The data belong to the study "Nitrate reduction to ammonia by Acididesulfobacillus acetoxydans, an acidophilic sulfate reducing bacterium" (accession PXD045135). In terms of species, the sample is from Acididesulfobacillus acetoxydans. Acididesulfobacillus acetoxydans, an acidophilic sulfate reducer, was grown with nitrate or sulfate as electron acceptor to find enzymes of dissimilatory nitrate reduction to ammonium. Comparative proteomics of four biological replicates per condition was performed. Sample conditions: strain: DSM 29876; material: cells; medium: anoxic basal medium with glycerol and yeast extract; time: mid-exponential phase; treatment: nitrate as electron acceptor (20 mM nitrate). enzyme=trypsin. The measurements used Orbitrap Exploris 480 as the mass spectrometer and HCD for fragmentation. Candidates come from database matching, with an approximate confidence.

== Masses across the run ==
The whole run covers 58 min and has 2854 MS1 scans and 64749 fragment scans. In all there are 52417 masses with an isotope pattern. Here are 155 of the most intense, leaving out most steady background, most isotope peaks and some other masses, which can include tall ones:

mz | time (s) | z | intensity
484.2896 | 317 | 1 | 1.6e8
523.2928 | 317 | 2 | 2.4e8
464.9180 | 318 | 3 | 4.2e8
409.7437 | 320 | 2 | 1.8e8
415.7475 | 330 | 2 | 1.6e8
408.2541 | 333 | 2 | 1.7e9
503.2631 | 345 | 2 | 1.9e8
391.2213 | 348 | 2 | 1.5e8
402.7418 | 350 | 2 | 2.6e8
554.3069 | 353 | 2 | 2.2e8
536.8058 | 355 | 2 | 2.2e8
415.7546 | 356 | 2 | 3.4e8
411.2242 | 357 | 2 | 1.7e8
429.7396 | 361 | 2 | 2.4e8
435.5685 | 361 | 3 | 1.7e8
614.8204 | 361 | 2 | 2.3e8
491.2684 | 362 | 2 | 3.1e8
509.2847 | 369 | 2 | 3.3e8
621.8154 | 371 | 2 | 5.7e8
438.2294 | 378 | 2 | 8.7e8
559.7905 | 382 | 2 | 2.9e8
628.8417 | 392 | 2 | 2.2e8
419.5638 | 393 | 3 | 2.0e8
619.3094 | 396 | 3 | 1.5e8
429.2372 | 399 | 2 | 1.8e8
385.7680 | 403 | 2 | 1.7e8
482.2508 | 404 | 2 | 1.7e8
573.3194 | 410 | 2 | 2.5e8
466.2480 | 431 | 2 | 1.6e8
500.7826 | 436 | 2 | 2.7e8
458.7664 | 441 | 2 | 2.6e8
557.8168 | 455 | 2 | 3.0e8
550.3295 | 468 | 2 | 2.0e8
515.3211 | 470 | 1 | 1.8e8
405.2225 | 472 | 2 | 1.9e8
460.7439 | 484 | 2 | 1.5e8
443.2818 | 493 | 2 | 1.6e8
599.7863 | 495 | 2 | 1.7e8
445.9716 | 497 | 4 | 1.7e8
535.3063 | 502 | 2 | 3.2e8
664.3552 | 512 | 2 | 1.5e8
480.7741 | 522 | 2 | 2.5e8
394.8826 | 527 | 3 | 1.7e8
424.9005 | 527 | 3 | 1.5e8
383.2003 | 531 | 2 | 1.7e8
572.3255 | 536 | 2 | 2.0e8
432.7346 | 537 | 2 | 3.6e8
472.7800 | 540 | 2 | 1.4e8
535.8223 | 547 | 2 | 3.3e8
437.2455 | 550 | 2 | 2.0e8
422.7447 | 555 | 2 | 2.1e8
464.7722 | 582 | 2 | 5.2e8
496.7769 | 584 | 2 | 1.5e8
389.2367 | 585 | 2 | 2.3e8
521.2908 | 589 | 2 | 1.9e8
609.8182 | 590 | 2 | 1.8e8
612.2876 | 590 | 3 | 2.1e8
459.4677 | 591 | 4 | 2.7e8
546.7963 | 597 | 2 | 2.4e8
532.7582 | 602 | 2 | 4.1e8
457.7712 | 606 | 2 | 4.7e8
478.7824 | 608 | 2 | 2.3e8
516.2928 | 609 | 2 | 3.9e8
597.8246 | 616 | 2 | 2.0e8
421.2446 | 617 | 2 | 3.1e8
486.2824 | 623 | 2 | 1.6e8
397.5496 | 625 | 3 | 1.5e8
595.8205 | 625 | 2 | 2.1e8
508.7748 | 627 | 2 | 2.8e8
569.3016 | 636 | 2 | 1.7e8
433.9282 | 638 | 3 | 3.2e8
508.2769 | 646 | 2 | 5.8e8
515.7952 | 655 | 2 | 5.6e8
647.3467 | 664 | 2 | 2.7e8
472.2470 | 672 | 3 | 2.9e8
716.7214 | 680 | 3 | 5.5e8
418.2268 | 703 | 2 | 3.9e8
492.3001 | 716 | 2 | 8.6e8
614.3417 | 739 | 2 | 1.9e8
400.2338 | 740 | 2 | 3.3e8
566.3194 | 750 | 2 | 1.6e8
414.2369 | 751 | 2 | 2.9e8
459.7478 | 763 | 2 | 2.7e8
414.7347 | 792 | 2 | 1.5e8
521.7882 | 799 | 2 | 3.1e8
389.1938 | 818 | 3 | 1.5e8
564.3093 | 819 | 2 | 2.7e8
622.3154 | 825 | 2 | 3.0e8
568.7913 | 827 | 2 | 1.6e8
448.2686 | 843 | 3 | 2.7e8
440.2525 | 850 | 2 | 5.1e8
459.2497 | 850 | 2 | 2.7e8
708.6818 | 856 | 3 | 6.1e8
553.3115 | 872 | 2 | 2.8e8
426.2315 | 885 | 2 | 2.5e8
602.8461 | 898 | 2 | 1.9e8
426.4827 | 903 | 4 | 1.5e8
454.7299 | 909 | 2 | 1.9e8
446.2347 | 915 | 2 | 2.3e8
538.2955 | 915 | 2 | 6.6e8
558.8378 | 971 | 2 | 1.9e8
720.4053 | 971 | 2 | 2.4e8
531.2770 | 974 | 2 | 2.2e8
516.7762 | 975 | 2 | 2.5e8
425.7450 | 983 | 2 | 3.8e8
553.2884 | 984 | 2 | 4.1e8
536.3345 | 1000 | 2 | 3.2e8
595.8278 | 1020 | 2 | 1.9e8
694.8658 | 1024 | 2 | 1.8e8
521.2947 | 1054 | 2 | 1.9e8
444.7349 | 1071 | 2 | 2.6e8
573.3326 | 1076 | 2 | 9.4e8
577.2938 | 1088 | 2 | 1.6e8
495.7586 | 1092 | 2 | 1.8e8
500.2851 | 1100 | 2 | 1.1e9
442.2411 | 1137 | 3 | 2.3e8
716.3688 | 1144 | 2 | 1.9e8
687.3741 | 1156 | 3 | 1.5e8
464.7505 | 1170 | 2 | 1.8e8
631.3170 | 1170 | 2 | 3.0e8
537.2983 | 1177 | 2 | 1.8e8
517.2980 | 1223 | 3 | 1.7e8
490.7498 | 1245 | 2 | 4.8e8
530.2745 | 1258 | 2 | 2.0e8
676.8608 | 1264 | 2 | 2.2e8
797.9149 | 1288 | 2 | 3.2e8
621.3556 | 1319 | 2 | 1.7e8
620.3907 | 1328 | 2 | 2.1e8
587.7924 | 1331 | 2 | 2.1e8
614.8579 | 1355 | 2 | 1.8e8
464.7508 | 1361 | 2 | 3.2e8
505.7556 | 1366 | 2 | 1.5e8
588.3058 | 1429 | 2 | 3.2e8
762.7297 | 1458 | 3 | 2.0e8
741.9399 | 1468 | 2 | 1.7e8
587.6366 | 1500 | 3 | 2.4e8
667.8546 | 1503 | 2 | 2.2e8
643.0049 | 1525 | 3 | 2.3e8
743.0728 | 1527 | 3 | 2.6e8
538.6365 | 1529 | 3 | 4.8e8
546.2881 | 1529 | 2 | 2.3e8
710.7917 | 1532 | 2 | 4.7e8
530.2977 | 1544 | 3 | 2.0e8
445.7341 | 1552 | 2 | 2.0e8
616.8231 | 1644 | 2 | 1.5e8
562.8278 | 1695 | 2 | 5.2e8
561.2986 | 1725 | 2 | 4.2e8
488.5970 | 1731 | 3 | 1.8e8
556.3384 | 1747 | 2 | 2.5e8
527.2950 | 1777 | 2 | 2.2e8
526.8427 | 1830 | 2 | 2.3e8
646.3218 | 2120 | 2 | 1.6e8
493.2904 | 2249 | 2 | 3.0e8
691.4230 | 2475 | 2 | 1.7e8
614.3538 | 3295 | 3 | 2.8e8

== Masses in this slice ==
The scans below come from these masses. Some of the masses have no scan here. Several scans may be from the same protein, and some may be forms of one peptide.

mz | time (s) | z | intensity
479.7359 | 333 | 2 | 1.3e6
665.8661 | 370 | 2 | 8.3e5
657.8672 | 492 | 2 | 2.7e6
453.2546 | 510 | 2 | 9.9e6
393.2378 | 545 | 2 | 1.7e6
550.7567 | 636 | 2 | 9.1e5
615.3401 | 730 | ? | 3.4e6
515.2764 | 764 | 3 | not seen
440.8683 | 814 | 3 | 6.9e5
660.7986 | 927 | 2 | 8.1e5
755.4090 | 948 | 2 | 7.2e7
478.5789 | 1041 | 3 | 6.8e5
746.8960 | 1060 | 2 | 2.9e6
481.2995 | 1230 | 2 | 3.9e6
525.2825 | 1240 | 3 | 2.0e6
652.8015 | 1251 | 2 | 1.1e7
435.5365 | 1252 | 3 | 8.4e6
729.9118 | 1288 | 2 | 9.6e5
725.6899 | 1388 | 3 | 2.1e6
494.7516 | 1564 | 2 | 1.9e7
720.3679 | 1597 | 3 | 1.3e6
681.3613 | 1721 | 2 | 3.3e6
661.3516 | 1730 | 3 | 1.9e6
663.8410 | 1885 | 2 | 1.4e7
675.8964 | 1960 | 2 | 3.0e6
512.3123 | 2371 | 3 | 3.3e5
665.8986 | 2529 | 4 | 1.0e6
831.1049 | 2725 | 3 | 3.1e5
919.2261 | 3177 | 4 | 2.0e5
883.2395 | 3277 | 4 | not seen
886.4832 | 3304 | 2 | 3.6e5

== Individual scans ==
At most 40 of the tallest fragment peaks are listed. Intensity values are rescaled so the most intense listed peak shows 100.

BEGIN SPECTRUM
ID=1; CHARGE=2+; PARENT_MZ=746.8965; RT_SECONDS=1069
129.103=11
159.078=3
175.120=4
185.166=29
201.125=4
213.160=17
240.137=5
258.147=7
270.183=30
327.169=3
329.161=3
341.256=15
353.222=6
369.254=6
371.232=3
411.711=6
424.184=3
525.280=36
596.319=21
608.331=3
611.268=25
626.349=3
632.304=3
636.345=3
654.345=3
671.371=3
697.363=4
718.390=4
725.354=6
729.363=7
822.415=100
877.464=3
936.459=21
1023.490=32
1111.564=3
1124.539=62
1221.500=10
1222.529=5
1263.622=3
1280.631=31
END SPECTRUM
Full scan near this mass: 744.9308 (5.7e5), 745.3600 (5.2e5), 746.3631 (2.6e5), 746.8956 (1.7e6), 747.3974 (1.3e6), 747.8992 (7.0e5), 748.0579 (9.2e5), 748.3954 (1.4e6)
Candidates, best first: {"VIGVTSNPEAPVN(-17.03)GR": "moderate, 70%"}
Ions assigned: 175.120 = y1 +R, 329.161 = y3 +N(-17.03)G, 525.280 = y5 +PV, 596.319 = y6 +A, 822.415 = y8 +PE, 411.711 = y8^2, 936.459 = y9 +N, 1023.490 = y10 +S, 1124.539 = y11 +T, 1280.631 = y13 +GV, 697.363 = y14^2 +I, 213.160 = b2 +VI, 270.183 = b3 +G, 369.254 = b4 +V, 671.371 = b7 +TSN, 632.304 = y13-NH3^2, 654.345 = b7-NH3, 185.166 = a2, 341.256 = a4, 201.125 = int. VT, 240.137 = int. GVT-H2O, 258.147 = int. GVT, 371.232 = int. IGVT

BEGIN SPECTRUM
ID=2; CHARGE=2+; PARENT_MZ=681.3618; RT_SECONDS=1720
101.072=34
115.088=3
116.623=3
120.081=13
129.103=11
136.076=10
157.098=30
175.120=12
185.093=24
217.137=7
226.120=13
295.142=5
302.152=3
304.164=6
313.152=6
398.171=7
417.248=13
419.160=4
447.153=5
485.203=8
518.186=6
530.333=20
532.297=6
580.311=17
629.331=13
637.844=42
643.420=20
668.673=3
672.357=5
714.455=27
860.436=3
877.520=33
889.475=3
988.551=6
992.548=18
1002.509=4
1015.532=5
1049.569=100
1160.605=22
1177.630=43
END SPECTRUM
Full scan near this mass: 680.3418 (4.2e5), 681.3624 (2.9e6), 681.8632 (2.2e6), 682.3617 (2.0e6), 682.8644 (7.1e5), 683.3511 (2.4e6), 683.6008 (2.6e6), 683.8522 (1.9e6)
Candidates, best first: {"SPQGDYALLLER": "very high, 99%"}
Ions assigned: 175.120 = y1 +R, 304.164 = y2 +E, 417.248 = y3 +L, 530.333 = y4 +L, 643.420 = y5 +L, 714.455 = y6 +A, 877.520 = y7 +Y, 992.548 = y8 +D, 1049.569 = y9 +G, 1177.630 = y10 +Q, 637.844 = y11^2 +P, 185.093 = b2 +SP, 313.152 = b3 +Q, 485.203 = b5 +GD, 1160.605 = y10-NH3, 580.311 = y10-H2O^2, 629.331 = y11-NH3^2, 295.142 = b3-H2O, 157.098 = a2, 672.357 = parent-H2O^2, 226.120 = int. PQ, 398.171 = int. PQGD, 101.072 = imm(Q), 136.076 = imm(Y)

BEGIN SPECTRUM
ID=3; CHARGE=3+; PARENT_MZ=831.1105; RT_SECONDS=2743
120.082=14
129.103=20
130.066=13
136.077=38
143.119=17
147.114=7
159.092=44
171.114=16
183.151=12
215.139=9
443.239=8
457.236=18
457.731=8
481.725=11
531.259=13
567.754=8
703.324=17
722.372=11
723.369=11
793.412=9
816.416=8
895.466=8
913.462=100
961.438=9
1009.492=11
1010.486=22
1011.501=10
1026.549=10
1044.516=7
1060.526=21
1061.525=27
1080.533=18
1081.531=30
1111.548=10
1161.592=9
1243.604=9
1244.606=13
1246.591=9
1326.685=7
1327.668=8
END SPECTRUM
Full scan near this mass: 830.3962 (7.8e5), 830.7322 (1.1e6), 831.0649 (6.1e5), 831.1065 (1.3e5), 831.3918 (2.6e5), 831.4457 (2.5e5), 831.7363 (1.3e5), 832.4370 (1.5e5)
Candidates, best first: {"GLVGGYYVDIKNWLPIMENPGR": "high, 90%"}
Ions assigned: 443.239 = y4, 703.324 = y6 +ME, 816.416 = y7 +I, 913.462 = y8 +P, 457.236 = y8^2, 1026.549 = y9 +L, 1326.685 = y11 +NW, 171.114 = b2 +GL, 143.119 = a2, 136.077 = imm(Y), 159.092 = imm(W)
Likely interfering peptide: IPENPHDSAVWYADTAAEFEVK (3+, m/z 830.40): 147.114 = y1, 793.412 = y7, 1009.492 = y9, 1080.533 = y10, 1246.591 = b11

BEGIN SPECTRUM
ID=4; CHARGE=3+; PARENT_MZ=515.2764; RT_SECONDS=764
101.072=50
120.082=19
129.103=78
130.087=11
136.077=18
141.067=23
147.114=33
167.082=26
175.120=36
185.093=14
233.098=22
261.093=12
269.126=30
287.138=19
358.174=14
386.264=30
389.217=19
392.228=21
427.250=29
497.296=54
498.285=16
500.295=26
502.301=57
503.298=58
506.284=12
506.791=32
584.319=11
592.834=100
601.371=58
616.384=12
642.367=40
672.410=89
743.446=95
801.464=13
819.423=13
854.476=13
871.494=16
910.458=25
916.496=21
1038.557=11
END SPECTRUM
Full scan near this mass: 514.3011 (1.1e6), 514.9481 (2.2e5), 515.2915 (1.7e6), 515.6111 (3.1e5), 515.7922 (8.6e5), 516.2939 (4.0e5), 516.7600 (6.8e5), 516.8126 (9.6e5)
Candidates, best first: {"EMVGQGRPWEVKK": "high, 90%"}
Ions assigned: 147.114 = y1 +K, 500.295 = y8^2, 592.834 = y10^2 +GQ, 642.367 = y11^2 +V, 261.093 = b2 +EM, 129.103 = y1-H2O, 130.087 = y1-NH3, 584.319 = y10-NH3^2, 233.098 = a2, 101.072 = imm(Q)
Likely interfering peptide: GTQAAVLVDR (2+, m/z 515.29): 175.120 = y1, 287.138 = b3, 358.174 = b4, 389.217 = y3, 502.301 = y4, 601.371 = y5, 672.410 = y6, 743.446 = y7

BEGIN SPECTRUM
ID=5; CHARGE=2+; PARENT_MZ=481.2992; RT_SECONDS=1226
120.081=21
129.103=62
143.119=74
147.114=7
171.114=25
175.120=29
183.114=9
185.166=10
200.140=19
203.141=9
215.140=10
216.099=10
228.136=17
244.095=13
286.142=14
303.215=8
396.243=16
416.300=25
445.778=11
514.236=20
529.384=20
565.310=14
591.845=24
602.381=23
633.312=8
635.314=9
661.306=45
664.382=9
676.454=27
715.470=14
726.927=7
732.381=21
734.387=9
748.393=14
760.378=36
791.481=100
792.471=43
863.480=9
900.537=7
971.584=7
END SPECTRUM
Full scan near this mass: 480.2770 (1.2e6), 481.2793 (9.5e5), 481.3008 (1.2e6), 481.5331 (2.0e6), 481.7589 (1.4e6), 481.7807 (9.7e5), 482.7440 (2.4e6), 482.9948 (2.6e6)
Candidates, best first: {"AVDFLLKR": "very high, 99%"}
Ions assigned: 175.120 = y1 +R, 303.215 = y2 +K, 416.300 = y3 +L, 529.384 = y4 +L, 676.454 = y5 +F, 791.481 = y6 +D, 396.243 = y6^2, 445.778 = y7^2 +V, 171.114 = b2 +AV, 286.142 = b3 +D, 143.119 = a2, 120.081 = imm(F)

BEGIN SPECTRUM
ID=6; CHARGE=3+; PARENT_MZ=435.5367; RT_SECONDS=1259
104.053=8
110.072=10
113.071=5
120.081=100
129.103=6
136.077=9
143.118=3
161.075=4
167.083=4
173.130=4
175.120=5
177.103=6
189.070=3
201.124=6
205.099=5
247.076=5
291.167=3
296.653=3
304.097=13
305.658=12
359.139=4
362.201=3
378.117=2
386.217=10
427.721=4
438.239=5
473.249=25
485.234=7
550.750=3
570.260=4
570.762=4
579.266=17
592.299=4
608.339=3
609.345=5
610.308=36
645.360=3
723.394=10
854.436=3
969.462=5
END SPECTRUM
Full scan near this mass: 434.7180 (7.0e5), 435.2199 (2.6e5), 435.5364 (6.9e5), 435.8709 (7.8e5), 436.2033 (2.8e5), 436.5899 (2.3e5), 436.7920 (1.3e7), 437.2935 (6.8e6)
Candidates, best first: {"FGMDMIHSPNR": "very high, 99%"}
Ions assigned: 175.120 = y1 +R, 386.217 = y3 +PN, 473.249 = y4 +S, 610.308 = y5 +H, 305.658 = y5^2, 723.394 = y6 +I, 362.201 = y6^2, 854.436 = y7 +M, 427.721 = y7^2, 969.462 = y8 +D, 485.234 = y8^2, 550.750 = y9^2 +M, 579.266 = y10^2 +G, 205.099 = b2 +FG, 592.299 = y5-H2O, 296.653 = y5-H2O^2, 570.260 = y10-H2O^2, 177.103 = a2, 161.075 = int. GM-CO, 189.070 = int. GM, 247.076 = int. MD, 304.097 = int. GMD, 378.117 = int. MDM, 104.053 = imm(M), 110.072 = imm(H), 120.081 = imm(F), 570.762 = y10-H2O^2 M+1

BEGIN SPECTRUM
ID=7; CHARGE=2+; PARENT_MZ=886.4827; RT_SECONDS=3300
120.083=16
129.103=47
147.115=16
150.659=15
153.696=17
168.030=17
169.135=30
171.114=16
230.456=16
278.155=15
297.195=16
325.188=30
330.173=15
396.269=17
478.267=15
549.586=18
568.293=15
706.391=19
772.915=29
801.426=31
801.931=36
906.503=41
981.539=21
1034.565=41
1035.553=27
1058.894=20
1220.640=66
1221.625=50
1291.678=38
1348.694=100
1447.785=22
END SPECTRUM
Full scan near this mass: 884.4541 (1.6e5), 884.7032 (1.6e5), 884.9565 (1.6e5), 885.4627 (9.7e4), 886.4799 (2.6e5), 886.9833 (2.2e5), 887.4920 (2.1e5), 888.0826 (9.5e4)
Candidates, best first: {"VAGPVGAWQSILDSIMK": "very high, 99%"}
Ions assigned: 147.115 = y1 +K, 278.155 = y2 +M, 478.267 = y4 +SI, 706.391 = y6 +LD, 906.503 = y8 +SI, 1034.565 = y9 +Q, 1220.640 = y10 +W, 1291.678 = y11 +A, 1348.694 = y12 +G, 1447.785 = y13 +V, 772.915 = y14^2 +P, 801.426 = y15^2 +G, 171.114 = b2 +VA, 325.188 = b4 +GP, 129.103 = y1-H2O, 297.195 = a4, 801.931 = y15^2 M+1

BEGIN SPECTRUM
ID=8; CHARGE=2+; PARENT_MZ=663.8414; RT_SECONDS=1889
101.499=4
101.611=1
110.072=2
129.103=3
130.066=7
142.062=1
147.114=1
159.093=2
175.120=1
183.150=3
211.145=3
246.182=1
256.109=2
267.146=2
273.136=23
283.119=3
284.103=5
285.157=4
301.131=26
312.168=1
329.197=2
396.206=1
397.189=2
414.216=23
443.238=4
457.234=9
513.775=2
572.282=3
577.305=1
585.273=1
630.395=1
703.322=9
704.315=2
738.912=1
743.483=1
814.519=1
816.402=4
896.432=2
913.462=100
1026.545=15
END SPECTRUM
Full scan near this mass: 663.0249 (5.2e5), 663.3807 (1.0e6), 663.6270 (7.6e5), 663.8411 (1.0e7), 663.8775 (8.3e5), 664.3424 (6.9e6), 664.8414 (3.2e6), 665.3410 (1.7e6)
Compared with scan 3, the neutral mass is about 1164.64 Da lighter. Shared peaks include that scan's y4, y6, y7, y8, y8^2 and y9.
Candidates, best first: {"NWLPIMENPGR": "very high, 99%"}
Ions assigned: 175.120 = y1 +R, 329.197 = y3 +PG, 443.238 = y4 +N, 572.282 = y5 +E, 703.322 = y6 +M, 816.402 = y7 +I, 913.462 = y8 +P, 457.234 = y8^2, 1026.545 = y9 +L, 513.775 = y9^2, 301.131 = b2 +NW, 414.216 = b3 +L, 312.168 = y3-NH3, 896.432 = y8-NH3, 283.119 = b2-H2O, 284.103 = b2-NH3, 396.206 = b3-H2O, 397.189 = b3-NH3, 273.136 = a2, 183.150 = int. LP-CO, 211.145 = int. LP, 585.273 = int. PIMEN, 159.093 = imm(W)

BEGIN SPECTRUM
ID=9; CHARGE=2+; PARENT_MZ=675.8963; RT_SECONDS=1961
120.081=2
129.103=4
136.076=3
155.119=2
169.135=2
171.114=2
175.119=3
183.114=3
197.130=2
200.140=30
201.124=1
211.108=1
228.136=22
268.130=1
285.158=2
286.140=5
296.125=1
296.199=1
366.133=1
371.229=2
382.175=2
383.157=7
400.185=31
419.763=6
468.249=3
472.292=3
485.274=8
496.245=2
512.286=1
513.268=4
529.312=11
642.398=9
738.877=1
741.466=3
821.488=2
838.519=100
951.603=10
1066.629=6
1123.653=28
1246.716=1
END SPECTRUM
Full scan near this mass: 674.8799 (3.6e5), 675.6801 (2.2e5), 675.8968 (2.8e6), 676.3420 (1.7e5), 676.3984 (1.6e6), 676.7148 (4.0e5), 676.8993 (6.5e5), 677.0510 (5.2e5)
Candidates, best first: {"NLGDIPVLGPSLR": "very high, 99%"}
Ions assigned: 175.119 = y1 +R, 472.292 = y4 +PSL, 529.312 = y5 +G, 642.398 = y6 +L, 741.466 = y7 +V, 838.519 = y8 +P, 419.763 = y8^2, 951.603 = y9 +I, 1066.629 = y10 +D, 1123.653 = y11 +G, 228.136 = b2 +NL, 285.158 = b3 +G, 400.185 = b4 +D, 513.268 = b5 +I, 512.286 = y5-NH3, 821.488 = y8-NH3, 211.108 = b2-NH3, 268.130 = b3-NH3, 382.175 = b4-H2O, 383.157 = b4-NH3, 496.245 = b5-NH3, 200.140 = a2, 485.274 = a5, 169.135 = int. PV-CO, 171.114 = int. LG, 183.114 = int. SL-H2O, 197.130 = int. PV, 201.124 = int. SL, 286.140 = int. LGD

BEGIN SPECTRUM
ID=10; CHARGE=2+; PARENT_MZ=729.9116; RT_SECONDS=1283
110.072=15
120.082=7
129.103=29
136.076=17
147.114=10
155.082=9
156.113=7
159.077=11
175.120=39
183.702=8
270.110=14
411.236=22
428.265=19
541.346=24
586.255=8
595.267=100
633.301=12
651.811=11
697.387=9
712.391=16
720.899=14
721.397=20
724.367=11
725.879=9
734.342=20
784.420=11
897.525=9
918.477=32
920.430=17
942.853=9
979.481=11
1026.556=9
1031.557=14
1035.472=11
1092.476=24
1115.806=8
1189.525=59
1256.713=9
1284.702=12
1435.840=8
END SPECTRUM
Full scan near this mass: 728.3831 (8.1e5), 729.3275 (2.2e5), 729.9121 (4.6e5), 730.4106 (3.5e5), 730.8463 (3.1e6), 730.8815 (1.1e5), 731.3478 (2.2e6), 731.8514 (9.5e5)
Candidates, best first: {"IYRELNEIPGVR": "very high, 99%"}
Ions assigned: 175.120 = y1 +R, 428.265 = y4 +PGV, 541.346 = y5 +I, 784.420 = y7 +NE, 897.525 = y8 +L, 1026.556 = y9 +E, 918.477 = b7, 1031.557 = b8 +I, 1284.702 = b11 +PGV, 411.236 = y4-NH3, 1256.713 = a11, 720.899 = parent-H2O^2, 721.397 = parent-NH3^2, 136.076 = imm(Y)
Likely interfering peptide: SALPGDWTGESGQR (2+, m/z 730.85): 159.077 = b2, 633.301 = y6, 734.342 = y7, 920.430 = y8, 1092.476 = y10, 1189.525 = y11

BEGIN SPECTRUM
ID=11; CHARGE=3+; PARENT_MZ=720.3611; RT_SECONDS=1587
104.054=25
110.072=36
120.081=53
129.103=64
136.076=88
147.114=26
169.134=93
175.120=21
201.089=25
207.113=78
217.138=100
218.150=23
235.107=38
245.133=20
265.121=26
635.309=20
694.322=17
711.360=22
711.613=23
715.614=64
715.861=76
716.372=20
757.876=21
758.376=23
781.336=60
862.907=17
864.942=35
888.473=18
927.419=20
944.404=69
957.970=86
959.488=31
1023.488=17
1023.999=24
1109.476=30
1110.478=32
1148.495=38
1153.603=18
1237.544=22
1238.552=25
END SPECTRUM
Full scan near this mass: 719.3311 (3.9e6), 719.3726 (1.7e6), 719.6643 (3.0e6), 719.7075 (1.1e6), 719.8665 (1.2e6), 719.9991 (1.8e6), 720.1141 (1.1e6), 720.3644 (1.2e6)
Candidates, best first: {"LMGETLTEMGHAVNSEAAVAK": "high, 90%"}
Ions assigned: 147.114 = y1 +K, 218.150 = y2 +A, 888.473 = y9, 1153.603 = y12 +GHA, 757.876 = y15^2 +TEM, 864.942 = y17^2 +TL, 957.970 = y19^2 +GE, 1023.488 = y20^2 +M, 245.133 = b2 +LM, 129.103 = y1-H2O, 217.138 = a2, 104.054 = imm(M), 110.072 = imm(H), 758.376 = y15^2 M+1

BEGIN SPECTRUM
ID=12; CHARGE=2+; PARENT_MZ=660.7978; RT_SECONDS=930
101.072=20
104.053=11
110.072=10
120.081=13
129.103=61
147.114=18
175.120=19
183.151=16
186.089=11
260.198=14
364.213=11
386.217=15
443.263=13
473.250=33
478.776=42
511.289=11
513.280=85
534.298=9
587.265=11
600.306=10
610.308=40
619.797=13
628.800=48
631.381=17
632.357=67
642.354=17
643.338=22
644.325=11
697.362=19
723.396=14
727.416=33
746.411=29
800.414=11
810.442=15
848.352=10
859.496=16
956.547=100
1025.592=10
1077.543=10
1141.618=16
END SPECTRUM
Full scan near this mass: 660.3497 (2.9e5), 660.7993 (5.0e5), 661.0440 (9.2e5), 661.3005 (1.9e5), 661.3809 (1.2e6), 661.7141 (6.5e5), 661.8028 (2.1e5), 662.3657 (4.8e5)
Against scan 6, the neutral mass is about 15.99 Da heavier. Shared peaks include scan 6's y1, y3, y4, y5 and y6. Moved by the same mass, divided by the ion's charge: scan 6's y10^2 to 587.265.
Candidates, best first: {"FGMDM(+15.99)IHSPNR": "low, 50%", "FGM(+15.99)DMIHSPNR": "low, 45%"}
Positional isomers that this scan does not fully resolve.
Ions assigned (top candidate): 175.120 = y1 +R, 386.217 = y3 +PN, 473.250 = y4 +S, 610.308 = y5 +H, 723.396 = y6 +I, 587.265 = y10^2, 848.352 = b7, 628.800 = parent-CH4SO^2, 104.053 = imm(M), 110.072 = imm(H), 120.081 = imm(F)

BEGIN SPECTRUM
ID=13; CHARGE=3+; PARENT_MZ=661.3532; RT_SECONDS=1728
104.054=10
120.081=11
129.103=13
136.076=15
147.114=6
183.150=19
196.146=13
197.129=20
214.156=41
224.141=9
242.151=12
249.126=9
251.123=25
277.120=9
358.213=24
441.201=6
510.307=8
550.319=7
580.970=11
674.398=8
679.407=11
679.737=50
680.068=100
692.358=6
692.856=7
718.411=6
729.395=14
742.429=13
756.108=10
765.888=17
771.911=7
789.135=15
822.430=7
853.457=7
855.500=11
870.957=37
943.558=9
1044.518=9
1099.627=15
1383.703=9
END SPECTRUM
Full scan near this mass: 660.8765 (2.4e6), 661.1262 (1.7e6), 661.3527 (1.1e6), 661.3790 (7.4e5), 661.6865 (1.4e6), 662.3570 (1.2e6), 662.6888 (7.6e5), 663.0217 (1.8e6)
Candidates, best first: {"QLPIDDSNPFILRDPNK": "very high, 99%"}
Ions assigned: 147.114 = y1 +K, 358.213 = y3 +PN, 742.429 = y6 +LRD, 855.500 = y7 +I, 1099.627 = y9 +PF, 550.319 = y9^2, 765.888 = y13^2, 822.430 = y14^2 +I, 870.957 = y15^2 +P, 580.970 = y15^3, 242.151 = b2 +QL, 129.103 = y1-H2O, 224.141 = b2-H2O, 214.156 = a2, 441.201 = int. PIDD, 120.081 = imm(F)

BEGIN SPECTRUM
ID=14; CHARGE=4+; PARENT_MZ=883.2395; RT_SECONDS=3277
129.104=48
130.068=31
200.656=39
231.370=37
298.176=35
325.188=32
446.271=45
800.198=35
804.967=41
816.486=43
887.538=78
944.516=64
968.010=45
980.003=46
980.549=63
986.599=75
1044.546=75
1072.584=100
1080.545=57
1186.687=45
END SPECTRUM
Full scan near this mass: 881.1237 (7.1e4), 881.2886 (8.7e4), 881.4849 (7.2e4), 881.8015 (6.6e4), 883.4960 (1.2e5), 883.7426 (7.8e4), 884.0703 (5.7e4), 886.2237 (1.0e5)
Candidates, best first: {"LTTPLIKKDGEFVEASWDEALSLVAEKLGEIK": "low, 60%"}
Ions assigned: 816.486 = y7, 986.599 = y9 +VA, 1186.687 = y11 +SL, 944.516 = y17^2, 1044.546 = y19^2 +EA, 1080.545 = b19^2, 129.104 = y1-H2O, 298.176 = b3-H2O

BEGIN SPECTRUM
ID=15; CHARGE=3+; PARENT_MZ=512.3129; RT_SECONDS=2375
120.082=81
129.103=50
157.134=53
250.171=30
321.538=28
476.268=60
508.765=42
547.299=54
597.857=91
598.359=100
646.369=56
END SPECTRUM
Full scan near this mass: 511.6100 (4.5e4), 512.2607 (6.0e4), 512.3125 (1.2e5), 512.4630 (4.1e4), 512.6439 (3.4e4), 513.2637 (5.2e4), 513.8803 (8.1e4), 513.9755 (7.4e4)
Candidates, best first: {"AIGVPPGLAIVAFGPR": "high, 90%"}
Ions assigned: 476.268 = y4, 547.299 = y5 +A, 646.369 = y6 +V, 597.857 = y12^2, 157.134 = a2, 120.082 = imm(F), 598.359 = y12^2 M+1

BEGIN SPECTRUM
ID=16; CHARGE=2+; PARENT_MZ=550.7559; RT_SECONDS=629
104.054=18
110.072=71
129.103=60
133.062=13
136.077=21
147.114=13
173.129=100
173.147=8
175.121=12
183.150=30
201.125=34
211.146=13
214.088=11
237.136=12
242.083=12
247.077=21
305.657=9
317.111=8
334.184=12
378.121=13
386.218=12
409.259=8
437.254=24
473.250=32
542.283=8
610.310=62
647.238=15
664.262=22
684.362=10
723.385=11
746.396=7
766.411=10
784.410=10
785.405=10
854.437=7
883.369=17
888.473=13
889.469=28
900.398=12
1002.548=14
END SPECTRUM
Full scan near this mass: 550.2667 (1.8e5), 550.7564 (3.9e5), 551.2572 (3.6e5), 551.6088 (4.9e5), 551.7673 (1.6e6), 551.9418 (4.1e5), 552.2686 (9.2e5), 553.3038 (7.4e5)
Against scan 6, the neutral mass is about 204.09 Da lighter. Recurring here: that scan's y1, y3, y4, y5, y5^2 and y7.
Candidates, best first: {"MDMIHSPNR": "very high, 99%"}
Ions assigned: 175.121 = y1 +R, 386.218 = y3 +PN, 473.250 = y4 +S, 610.310 = y5 +H, 305.657 = y5^2, 854.437 = y7 +MI, 247.077 = b2 +MD, 378.121 = b3 +M, 104.054 = imm(M), 110.072 = imm(H)

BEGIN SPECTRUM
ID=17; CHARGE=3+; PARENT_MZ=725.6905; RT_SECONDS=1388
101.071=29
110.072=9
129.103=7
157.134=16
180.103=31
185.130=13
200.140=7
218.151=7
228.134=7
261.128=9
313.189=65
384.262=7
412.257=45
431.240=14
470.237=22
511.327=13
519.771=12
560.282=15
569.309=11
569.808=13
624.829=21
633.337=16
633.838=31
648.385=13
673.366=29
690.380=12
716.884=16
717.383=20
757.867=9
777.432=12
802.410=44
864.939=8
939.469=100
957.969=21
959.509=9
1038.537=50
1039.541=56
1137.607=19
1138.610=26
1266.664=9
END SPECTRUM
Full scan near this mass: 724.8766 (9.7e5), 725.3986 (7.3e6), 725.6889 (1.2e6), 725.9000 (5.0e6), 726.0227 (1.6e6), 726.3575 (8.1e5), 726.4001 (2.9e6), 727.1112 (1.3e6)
Compared with scan 11, the neutral mass is about 15.99 Da heavier. The peaks in common include scan 11's y2, y15^2, y17^2 and y19^2. Shifted by that mass: that scan's b2 to 261.128.
Candidates, best first: {"LM(+15.99)GETLTEMGHAVNSEAAVAK": "high, 90%"}
Ions assigned: 218.151 = y2 +AK, 959.509 = y10, 757.867 = y15^2, 864.939 = y17^2 +TL, 957.969 = y19^2 +GE, 261.128 = b2 +LM(+15.99), 129.103 = y1-H2O, 200.140 = y2-H2O, 110.072 = imm(H)
Likely interfering peptide: ALQVVHEIEAAGGR (2+, m/z 725.40): 185.130 = b2, 313.189 = b3, 412.257 = b4, 431.240 = y5, 511.327 = b5, 560.282 = y6, 648.385 = b6, 673.366 = y7, 777.432 = b7, 802.410 = y8, 939.469 = y9, 1038.537 = y10, 1137.607 = y11

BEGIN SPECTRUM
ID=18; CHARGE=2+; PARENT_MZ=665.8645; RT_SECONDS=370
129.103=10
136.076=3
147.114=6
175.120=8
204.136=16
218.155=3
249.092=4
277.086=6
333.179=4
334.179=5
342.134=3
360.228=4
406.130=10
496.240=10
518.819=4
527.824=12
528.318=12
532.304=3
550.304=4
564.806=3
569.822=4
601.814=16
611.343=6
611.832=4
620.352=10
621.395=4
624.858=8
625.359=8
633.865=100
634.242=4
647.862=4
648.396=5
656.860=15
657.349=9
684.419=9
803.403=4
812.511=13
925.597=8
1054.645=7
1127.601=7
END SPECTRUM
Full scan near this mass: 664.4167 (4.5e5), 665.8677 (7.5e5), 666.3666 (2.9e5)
Candidates, best first: {"M(+15.99)EEIKRPAGVGK": "very high, 99%"}
Ions assigned: 147.114 = y1 +K, 204.136 = y2 +G, 360.228 = y4 +GV, 528.318 = y6 +PA, 684.419 = y7 +R, 812.511 = y8 +K, 925.597 = y9 +I, 1054.645 = y10 +E, 527.824 = y10^2, 277.086 = b2 +M(+15.99)E, 406.130 = b3 +E, 803.403 = b6 +IKR, 1127.601 = b10, 129.103 = y1-H2O, 518.819 = y10-H2O^2, 342.134 = b3-CH4SO, 249.092 = a2, 633.865 = parent-CH4SO^2, 656.860 = parent-H2O^2, 657.349 = parent-NH3^2

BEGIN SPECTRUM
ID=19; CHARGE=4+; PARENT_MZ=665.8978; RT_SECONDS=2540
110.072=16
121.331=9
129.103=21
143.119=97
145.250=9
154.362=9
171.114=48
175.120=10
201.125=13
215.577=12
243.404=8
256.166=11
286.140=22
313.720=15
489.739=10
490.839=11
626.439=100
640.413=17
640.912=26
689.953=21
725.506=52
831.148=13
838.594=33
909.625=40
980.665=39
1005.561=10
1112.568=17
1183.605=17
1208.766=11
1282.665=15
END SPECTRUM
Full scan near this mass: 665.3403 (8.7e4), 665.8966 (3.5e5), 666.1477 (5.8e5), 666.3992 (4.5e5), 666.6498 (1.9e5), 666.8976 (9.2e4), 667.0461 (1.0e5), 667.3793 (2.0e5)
Candidates, best first: {"AVTLTHVDTSTGVVADLAALVPIIKR": "high, 90%"}
Ions assigned: 175.120 = y1 +R, 626.439 = y5, 313.720 = y5^2, 725.506 = y6 +V, 838.594 = y7 +L, 909.625 = y8 +A, 980.665 = y9 +A, 490.839 = y9^2, 1208.766 = y11 +DL, 640.413 = y12^2 +A, 689.953 = y13^2 +V, 171.114 = b2 +AV, 1183.605 = b12, 1282.665 = b13 +V, 143.119 = a2, 201.125 = int. VT, 256.166 = int. GVV, 286.140 = int. VAD, 110.072 = imm(H), 640.912 = y12^2 M+1

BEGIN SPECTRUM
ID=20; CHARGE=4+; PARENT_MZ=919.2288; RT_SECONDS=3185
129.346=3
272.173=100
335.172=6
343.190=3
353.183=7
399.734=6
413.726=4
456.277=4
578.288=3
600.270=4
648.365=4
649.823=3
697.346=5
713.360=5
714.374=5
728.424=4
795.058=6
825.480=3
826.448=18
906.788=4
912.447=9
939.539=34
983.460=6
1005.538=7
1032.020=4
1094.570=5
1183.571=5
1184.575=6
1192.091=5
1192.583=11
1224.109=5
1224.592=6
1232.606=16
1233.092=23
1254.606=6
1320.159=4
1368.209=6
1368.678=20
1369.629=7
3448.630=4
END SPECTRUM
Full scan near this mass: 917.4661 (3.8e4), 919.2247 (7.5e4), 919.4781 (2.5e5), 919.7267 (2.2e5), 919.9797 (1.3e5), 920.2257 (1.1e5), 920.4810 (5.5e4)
Candidates, best first: {"PNKEMLLIPGPTPVVDEIYEALAAETWAHTDPR": "high, 90%"}
Ions assigned: 272.173 = y2 +PR, 983.460 = y8, 1183.571 = y10 +AE, 1254.606 = y11 +A, 1192.091 = y21^2, 795.058 = y21^3, 912.447 = y25^3, 600.270 = b5, 713.360 = b6 +L, 826.448 = b7 +L, 413.726 = b7^2, 939.539 = b8 +I, 353.183 = int. PGPT, 1184.575 = y10 M+1, 1192.583 = y21^2 M+1

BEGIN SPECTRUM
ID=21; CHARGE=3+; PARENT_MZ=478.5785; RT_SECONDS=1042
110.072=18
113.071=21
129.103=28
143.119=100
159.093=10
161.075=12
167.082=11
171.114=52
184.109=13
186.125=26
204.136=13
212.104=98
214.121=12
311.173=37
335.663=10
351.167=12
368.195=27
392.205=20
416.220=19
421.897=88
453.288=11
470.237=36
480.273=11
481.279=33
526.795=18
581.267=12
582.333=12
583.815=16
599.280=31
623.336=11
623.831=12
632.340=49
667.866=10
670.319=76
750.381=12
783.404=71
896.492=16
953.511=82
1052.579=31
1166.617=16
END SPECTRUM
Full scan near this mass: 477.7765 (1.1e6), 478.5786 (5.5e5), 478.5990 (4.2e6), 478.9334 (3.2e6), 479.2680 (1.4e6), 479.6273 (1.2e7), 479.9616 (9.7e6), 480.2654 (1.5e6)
Candidates, best first: {"GMEIVM(+15.99)KEDLPR": "low, 55%"}
Ions assigned: 623.336 = y10^2, 161.075 = a2
Likely interfering peptide: VAPNVGILAEHEGK (3+, m/z 478.60): 171.114 = b2, 204.136 = y2, 470.237 = y4, 481.279 = b5, 599.280 = y5, 670.319 = y6, 783.404 = y7, 953.511 = y9, 1052.579 = y10, 1166.617 = y11

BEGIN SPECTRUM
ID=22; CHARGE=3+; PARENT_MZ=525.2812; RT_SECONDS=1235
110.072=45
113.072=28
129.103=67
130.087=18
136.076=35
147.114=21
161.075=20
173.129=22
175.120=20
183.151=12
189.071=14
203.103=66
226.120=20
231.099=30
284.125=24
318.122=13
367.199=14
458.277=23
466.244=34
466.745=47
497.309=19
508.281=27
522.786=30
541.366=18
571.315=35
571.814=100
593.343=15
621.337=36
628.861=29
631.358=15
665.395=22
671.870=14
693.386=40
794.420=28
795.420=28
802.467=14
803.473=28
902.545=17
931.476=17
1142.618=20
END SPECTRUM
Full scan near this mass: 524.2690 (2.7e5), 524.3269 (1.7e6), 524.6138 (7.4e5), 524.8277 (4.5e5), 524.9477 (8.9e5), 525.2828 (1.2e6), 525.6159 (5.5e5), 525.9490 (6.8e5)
Candidates, best first: {"GMEIVMKEDLPRR": "high, 90%"}
Ions assigned: 175.120 = y1 +R, 541.366 = y4 +LPR, 522.786 = y8^2, 628.861 = y10^2 +IV, 693.386 = y11^2 +E, 189.071 = b2 +GM, 161.075 = a2

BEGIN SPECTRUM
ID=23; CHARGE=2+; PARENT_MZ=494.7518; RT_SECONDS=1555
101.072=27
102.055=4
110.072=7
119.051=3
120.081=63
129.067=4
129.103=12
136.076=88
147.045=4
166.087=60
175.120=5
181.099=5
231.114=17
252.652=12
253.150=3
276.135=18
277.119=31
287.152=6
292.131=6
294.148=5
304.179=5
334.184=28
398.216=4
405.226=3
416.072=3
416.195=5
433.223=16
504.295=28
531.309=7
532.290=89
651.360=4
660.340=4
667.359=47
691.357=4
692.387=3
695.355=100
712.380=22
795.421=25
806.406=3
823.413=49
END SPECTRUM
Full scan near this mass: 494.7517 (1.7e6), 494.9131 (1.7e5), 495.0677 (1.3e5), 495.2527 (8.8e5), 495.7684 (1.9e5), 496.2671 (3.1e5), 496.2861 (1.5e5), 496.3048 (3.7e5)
Candidates, best first: {"FREVYQF": "very high, 99%"}
Ions assigned: 166.087 = y1 +F, 294.148 = y2 +Q, 304.179 = b2 +FR, 433.223 = b3 +E, 532.290 = b4 +V, 695.355 = b5 +Y, 823.413 = b6 +Q, 276.135 = y2-H2O, 277.119 = y2-NH3, 287.152 = b2-NH3, 416.195 = b3-NH3, 405.226 = a3, 504.295 = a4, 667.359 = a5, 795.421 = a6, 292.131 = int. YQ, 101.072 = imm(Q), 102.055 = imm(E), 120.081 = imm(F), 136.076 = imm(Y)

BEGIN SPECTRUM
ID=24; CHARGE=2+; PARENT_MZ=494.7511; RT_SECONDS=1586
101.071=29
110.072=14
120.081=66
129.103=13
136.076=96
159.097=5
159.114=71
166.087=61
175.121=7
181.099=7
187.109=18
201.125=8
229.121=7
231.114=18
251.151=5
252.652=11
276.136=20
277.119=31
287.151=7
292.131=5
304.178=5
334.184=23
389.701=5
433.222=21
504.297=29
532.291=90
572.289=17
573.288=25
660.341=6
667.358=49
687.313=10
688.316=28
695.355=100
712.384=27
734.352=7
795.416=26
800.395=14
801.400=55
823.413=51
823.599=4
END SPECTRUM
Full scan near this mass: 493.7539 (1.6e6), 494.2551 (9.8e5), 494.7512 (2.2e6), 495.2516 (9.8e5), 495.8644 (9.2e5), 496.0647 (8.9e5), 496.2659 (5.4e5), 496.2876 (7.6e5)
Same precursor as scan 23. Recurring here: scan 23's b2, b3, b4, b5, b6 and y1.
Candidates, best first: {"FREVYQF": "very high, 99%"}
Ions assigned: 166.087 = y1 +F, 304.178 = b2 +FR, 433.222 = b3 +E, 532.291 = b4 +V, 695.355 = b5 +Y, 823.413 = b6 +Q, 276.136 = y2-H2O, 277.119 = y2-NH3, 287.151 = b2-NH3, 504.297 = a4, 667.358 = a5, 795.416 = a6, 201.125 = int. EV-CO, 229.121 = int. EV, 292.131 = int. YQ, 101.071 = imm(Q), 120.081 = imm(F), 136.076 = imm(Y)

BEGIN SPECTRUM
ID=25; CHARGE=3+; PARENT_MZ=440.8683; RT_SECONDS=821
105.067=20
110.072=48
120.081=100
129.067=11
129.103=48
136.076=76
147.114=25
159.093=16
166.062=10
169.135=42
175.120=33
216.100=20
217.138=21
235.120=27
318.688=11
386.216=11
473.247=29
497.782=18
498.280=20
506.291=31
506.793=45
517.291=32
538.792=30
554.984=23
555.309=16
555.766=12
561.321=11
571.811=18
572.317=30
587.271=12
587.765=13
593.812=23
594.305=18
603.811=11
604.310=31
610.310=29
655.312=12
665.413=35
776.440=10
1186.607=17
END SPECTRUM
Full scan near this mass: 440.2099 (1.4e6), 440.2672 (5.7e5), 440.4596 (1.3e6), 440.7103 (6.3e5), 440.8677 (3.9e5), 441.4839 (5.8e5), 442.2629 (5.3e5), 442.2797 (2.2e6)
Relative to scan 6, this peptide measures about 15.99 Da heavier. The peaks in common include that scan's y1, y3, y4 and y5. Moved by the same mass, divided by the ion's charge: scan 6's y10^2 to 587.271.
Candidates, best first: {"FGM(+15.99)DMIHSPNR": "low, 50%", "FGMDM(+15.99)IHSPNR": "low, 45%"}
Positional isomers that this scan does not fully resolve.
Ions assigned (top candidate): 175.120 = y1 +R, 386.216 = y3 +PN, 473.247 = y4 +S, 610.310 = y5 +H, 587.271 = y10^2, 110.072 = imm(H), 120.081 = imm(F)

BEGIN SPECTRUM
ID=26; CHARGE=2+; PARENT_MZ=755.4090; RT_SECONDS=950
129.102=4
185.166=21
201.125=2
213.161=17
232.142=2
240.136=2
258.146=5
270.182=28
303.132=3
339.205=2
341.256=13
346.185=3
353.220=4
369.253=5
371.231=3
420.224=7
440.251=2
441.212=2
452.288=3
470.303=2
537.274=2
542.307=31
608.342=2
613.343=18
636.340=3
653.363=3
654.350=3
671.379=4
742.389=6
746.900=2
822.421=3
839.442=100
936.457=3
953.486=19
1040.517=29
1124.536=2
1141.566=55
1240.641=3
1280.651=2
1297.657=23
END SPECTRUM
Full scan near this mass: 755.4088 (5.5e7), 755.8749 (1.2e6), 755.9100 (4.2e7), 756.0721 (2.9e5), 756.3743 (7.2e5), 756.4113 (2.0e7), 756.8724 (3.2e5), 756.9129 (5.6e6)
Candidates, best first: {"VIGVTSNPEAPVNGR": "very high, 99%"}
Ions assigned: 232.142 = y2 +GR, 346.185 = y3 +N, 542.307 = y5 +PV, 613.343 = y6 +A, 742.389 = y7 +E, 839.442 = y8 +P, 420.224 = y8^2, 953.486 = y9 +N, 1040.517 = y10 +S, 1141.566 = y11 +T, 1240.641 = y12 +V, 1297.657 = y13 +G, 213.161 = b2 +VI, 270.182 = b3 +G, 369.253 = b4 +V, 470.303 = b5 +T, 671.379 = b7 +SN, 822.421 = y8-NH3, 936.457 = y9-NH3, 1124.536 = y11-NH3, 452.288 = b5-H2O, 653.363 = b7-H2O, 654.350 = b7-NH3, 185.166 = a2, 341.256 = a4, 746.900 = parent-NH3^2, 201.125 = int. VT, 240.136 = int. GVT-H2O, 258.146 = int. GVT, 303.132 = int. TSN, 371.231 = int. IGVT

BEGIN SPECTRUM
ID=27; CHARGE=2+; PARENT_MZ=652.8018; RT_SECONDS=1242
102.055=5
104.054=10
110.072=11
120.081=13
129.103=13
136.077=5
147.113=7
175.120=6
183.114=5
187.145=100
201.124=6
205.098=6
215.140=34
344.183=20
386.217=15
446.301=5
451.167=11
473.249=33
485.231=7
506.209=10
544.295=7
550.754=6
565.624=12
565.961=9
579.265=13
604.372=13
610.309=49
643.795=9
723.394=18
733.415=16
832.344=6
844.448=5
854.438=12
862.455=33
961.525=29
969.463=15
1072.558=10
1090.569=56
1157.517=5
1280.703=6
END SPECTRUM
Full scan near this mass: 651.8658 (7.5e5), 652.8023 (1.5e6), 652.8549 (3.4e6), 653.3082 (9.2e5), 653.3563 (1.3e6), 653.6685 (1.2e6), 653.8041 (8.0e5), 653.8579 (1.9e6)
The same neutral mass as scan 6, in a different charge state and at about the same time. Recurring here: that scan's y4, y5, y6, y7, y8, y8^2, y9^2 and y10^2.
Candidates, best first: {"FGMDMIHSPNR": "very high, 99%"}
Ions assigned: 175.120 = y1 +R, 386.217 = y3 +PN, 473.249 = y4 +S, 610.309 = y5 +H, 723.394 = y6 +I, 854.438 = y7 +M, 969.463 = y8 +D, 485.231 = y8^2, 550.754 = y9^2 +M, 1157.517 = y10 +G, 579.265 = y10^2, 205.098 = b2 +FG, 451.167 = b4 +MD, 643.795 = parent-H2O^2, 104.054 = imm(M), 110.072 = imm(H), 120.081 = imm(F)
Likely interfering peptide: TIEVEEGTSLVK (2+, m/z 652.85): 147.113 = y1, 215.140 = b2, 344.183 = b3, 446.301 = y4, 604.372 = y6, 733.415 = y7, 862.455 = y8, 961.525 = y9, 1090.569 = y10

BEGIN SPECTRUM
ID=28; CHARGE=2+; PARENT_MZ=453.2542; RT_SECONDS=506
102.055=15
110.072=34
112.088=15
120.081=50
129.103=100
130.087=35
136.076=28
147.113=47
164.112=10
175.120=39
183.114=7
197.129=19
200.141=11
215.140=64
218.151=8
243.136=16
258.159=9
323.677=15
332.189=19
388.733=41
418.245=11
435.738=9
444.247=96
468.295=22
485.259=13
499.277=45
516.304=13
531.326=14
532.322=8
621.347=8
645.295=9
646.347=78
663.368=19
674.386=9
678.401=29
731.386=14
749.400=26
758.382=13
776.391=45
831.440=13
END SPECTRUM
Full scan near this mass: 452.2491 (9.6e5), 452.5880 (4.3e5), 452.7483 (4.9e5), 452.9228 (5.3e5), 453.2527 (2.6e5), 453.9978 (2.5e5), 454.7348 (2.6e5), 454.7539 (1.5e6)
Candidates, best first: no peptide assigned

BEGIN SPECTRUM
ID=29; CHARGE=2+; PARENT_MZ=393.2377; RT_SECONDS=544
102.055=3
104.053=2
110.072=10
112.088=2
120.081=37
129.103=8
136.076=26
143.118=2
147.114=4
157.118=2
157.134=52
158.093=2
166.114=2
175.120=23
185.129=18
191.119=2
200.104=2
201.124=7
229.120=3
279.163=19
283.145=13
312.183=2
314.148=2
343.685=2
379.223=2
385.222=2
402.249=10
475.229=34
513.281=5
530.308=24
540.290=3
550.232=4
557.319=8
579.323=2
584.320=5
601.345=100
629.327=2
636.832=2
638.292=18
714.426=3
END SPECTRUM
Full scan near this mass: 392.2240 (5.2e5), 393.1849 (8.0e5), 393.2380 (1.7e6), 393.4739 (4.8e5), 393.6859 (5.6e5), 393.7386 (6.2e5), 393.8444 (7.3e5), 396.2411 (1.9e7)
Candidates, best first: {"ALAQNLR": "very high, 99%"}
Ions assigned: 175.120 = y1 +R, 402.249 = y3 +NL, 530.308 = y4 +Q, 601.345 = y5 +A, 714.426 = y6 +L, 185.129 = b2 +AL, 158.093 = y1-NH3, 385.222 = y3-NH3, 513.281 = y4-NH3, 584.320 = y5-NH3, 157.134 = a2, 200.104 = int. AQ, 314.148 = int. AQN, 112.088 = imm(R-NH3)

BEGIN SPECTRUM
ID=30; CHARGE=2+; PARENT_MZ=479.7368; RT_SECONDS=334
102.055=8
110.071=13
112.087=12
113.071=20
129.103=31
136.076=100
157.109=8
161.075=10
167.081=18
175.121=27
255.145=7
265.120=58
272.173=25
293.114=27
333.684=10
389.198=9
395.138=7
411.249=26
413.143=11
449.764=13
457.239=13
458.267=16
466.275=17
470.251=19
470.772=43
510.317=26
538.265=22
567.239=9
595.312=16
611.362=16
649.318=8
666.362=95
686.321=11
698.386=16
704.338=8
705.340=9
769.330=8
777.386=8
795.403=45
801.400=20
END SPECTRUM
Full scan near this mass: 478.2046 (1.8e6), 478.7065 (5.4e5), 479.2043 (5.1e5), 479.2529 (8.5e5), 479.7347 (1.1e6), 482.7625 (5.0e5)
Candidates, best first: {"YEAEYRK": "very high, 98%"}
Ions assigned: 466.275 = y3 +YRK, 666.362 = y5 +AE, 333.684 = y5^2, 795.403 = y6 +E, 293.114 = b2 +YE, 129.103 = y1-H2O, 777.386 = y6-H2O, 389.198 = y6-H2O^2, 265.120 = a2, 102.055 = imm(E), 112.087 = imm(R-NH3), 136.076 = imm(Y)

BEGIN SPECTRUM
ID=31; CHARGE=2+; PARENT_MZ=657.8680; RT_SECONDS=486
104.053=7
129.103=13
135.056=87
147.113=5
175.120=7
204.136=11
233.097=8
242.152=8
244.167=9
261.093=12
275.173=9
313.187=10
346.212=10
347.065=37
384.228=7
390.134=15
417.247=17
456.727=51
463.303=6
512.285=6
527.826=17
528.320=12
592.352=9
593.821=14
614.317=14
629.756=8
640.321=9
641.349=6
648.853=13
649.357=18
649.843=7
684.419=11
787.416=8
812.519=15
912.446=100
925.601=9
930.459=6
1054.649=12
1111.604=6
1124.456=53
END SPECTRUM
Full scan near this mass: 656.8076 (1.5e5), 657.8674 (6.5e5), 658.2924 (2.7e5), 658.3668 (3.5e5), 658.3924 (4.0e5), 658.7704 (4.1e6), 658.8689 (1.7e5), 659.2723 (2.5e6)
Against scan 18, this peptide measures about 15.99 Da lighter. The peaks in common include scan 18's y1, y2, y6, y7, y8, y9, y10 and y10^2. Moved by the same mass: scan 18's b2 to 261.093, b3 to 390.134, b6 to 787.416, b10 to 1111.604.
Candidates, best first: {"MEEIKRPAGVGK": "very high, 99%"}
Ions assigned: 147.113 = y1 +K, 204.136 = y2 +G, 528.320 = y6, 684.419 = y7 +R, 812.519 = y8 +K, 925.601 = y9 +I, 463.303 = y9^2, 1054.649 = y10 +E, 527.826 = y10^2, 592.352 = y11^2 +E, 261.093 = b2 +ME, 390.134 = b3 +E, 787.416 = b6 +IKR, 1111.604 = b10, 129.103 = y1-H2O, 233.097 = a2, 648.853 = parent-H2O^2, 649.357 = parent-NH3^2, 104.053 = imm(M)

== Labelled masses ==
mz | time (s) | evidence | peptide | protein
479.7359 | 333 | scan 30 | YEAEYRK | hisC
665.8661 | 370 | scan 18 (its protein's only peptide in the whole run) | M(+15.99)EEIKRPAGVGK | Rieske (2Fe-2S) iron-sulfur domain protein (A0A8S0W6Q6) (rests on one peptide)
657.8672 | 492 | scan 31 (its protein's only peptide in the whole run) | MEEIKRPAGVGK | Rieske (2Fe-2S) iron-sulfur domain protein (A0A8S0W6Q6) (rests on one peptide)
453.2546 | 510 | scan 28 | unassigned | -
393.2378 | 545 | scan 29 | ALAQNLR | Flagellar hook-length control protein signature (A0A8S0Y4H3)
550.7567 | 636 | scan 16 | MDMIHSPNR | NADH-quinone oxidoreductase subunit G 2 (A0A8S0VWC8)
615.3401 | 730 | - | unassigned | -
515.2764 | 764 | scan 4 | EMVGQGRPWEVKK | NADH-quinone oxidoreductase subunit G 2 (A0A8S0VWC8)
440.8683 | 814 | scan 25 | FGM(+15.99)DMIHSPNR (site uncertain) | NADH-quinone oxidoreductase subunit G 2 (A0A8S0VWC8)
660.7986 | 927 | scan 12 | FGMDM(+15.99)IHSPNR (site uncertain) | NADH-quinone oxidoreductase subunit G 2 (A0A8S0VWC8)
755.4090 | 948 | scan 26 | VIGVTSNPEAPVNGR | NADH-quinone oxidoreductase subunit G 2 (A0A8S0VWC8)
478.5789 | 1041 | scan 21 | GMEIVM(+15.99)KEDLPR (uncertain) | 2-aminoethylphosphonate-pyruvate transaminase (A0A8S0X4Q4), if the peptide is right
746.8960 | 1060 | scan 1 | VIGVTSNPEAPVN(-17.03)GR (uncertain) | NADH-quinone oxidoreductase subunit G 2 (A0A8S0VWC8), if the peptide is right
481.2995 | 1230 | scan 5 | AVDFLLKR | ATPase (A0A8S0W1J7)
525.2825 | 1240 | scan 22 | GMEIVMKEDLPRR | 2-aminoethylphosphonate-pyruvate transaminase (A0A8S0X4Q4)
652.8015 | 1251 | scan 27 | FGMDMIHSPNR | NADH-quinone oxidoreductase subunit G 2 (A0A8S0VWC8)
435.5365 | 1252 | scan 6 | FGMDMIHSPNR | NADH-quinone oxidoreductase subunit G 2 (A0A8S0VWC8)
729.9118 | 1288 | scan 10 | IYRELNEIPGVR | hisC
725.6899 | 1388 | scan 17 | LM(+15.99)GETLTEMGHAVNSEAAVAK | 2-aminoethylphosphonate-pyruvate transaminase (A0A8S0X4Q4)
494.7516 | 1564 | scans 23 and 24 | FREVYQF | 2-aminoethylphosphonate-pyruvate transaminase (A0A8S0X4Q4)
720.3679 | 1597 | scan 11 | LMGETLTEMGHAVNSEAAVAK | 2-aminoethylphosphonate-pyruvate transaminase (A0A8S0X4Q4)
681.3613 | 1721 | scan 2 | SPQGDYALLLER | M42 glutamyl aminopeptidase protein (A0A8S0Y2W0)
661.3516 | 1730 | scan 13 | QLPIDDSNPFILRDPNK | NADH-quinone oxidoreductase subunit G 2 (A0A8S0VWC8)
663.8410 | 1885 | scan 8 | NWLPIMENPGR | 2-aminoethylphosphonate-pyruvate transaminase (A0A8S0X4Q4)
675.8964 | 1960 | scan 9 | NLGDIPVLGPSLR | hisC
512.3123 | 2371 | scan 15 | AIGVPPGLAIVAFGPR | 2-aminoethylphosphonate-pyruvate transaminase (A0A8S0X4Q4)
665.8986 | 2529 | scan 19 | AVTLTHVDTSTGVVADLAALVPIIKR | 2-aminoethylphosphonate-pyruvate transaminase (A0A8S0X4Q4)
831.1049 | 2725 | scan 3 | GLVGGYYVDIKNWLPIMENPGR | 2-aminoethylphosphonate-pyruvate transaminase (A0A8S0X4Q4)
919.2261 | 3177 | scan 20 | PNKEMLLIPGPTPVVDEIYEALAAETWAHTDPR | 2-aminoethylphosphonate-pyruvate transaminase (A0A8S0X4Q4)
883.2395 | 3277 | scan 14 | LTTPLIKKDGEFVEASWDEALSLVAEKLGEIK (uncertain) | NADH-quinone oxidoreductase subunit G 2 (A0A8S0VWC8), if the peptide is right
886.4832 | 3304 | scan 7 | VAGPVGAWQSILDSIMK | Flagellar hook-length control protein signature (A0A8S0Y4H3)

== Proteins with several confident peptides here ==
- Scans 3, 8, 11, 15, 17, 19, 20, 22, 23 and 24: 8 peptides of 2-aminoethylphosphonate-pyruvate transaminase (DEACI_1643, A0A8S0X4Q4). These scans cover residues 2-34, 131-156, 197-212, 221-242, 258-270 and 359-386 of its 386 residues. Scan 21 may belong here too.
- Scans 4, 6, 12, 13, 16, 25, 26 and 27: 5 peptides of NADH-quinone oxidoreductase subunit G 2 (DEACI_0614, A0A8S0VWC8). These scans cover residues 132-148, 211-223, 246-260 and 268-278 of its 353 residues. Scans 1 and 14 may belong here too.
- Scans 7 and 29: 2 peptides of Flagellar hook-length control protein signature (DEACI_0247, A0A8S0Y4H3). These scans cover residues 205-221 and 372-378 of its 501 residues.
- Scans 9, 10 and 30: 3 peptides of Histidinol-phosphate aminotransferase (hisC, A0A8S0W986). These scans cover residues 264-270, 282-293 and 325-337 of its 359 residues.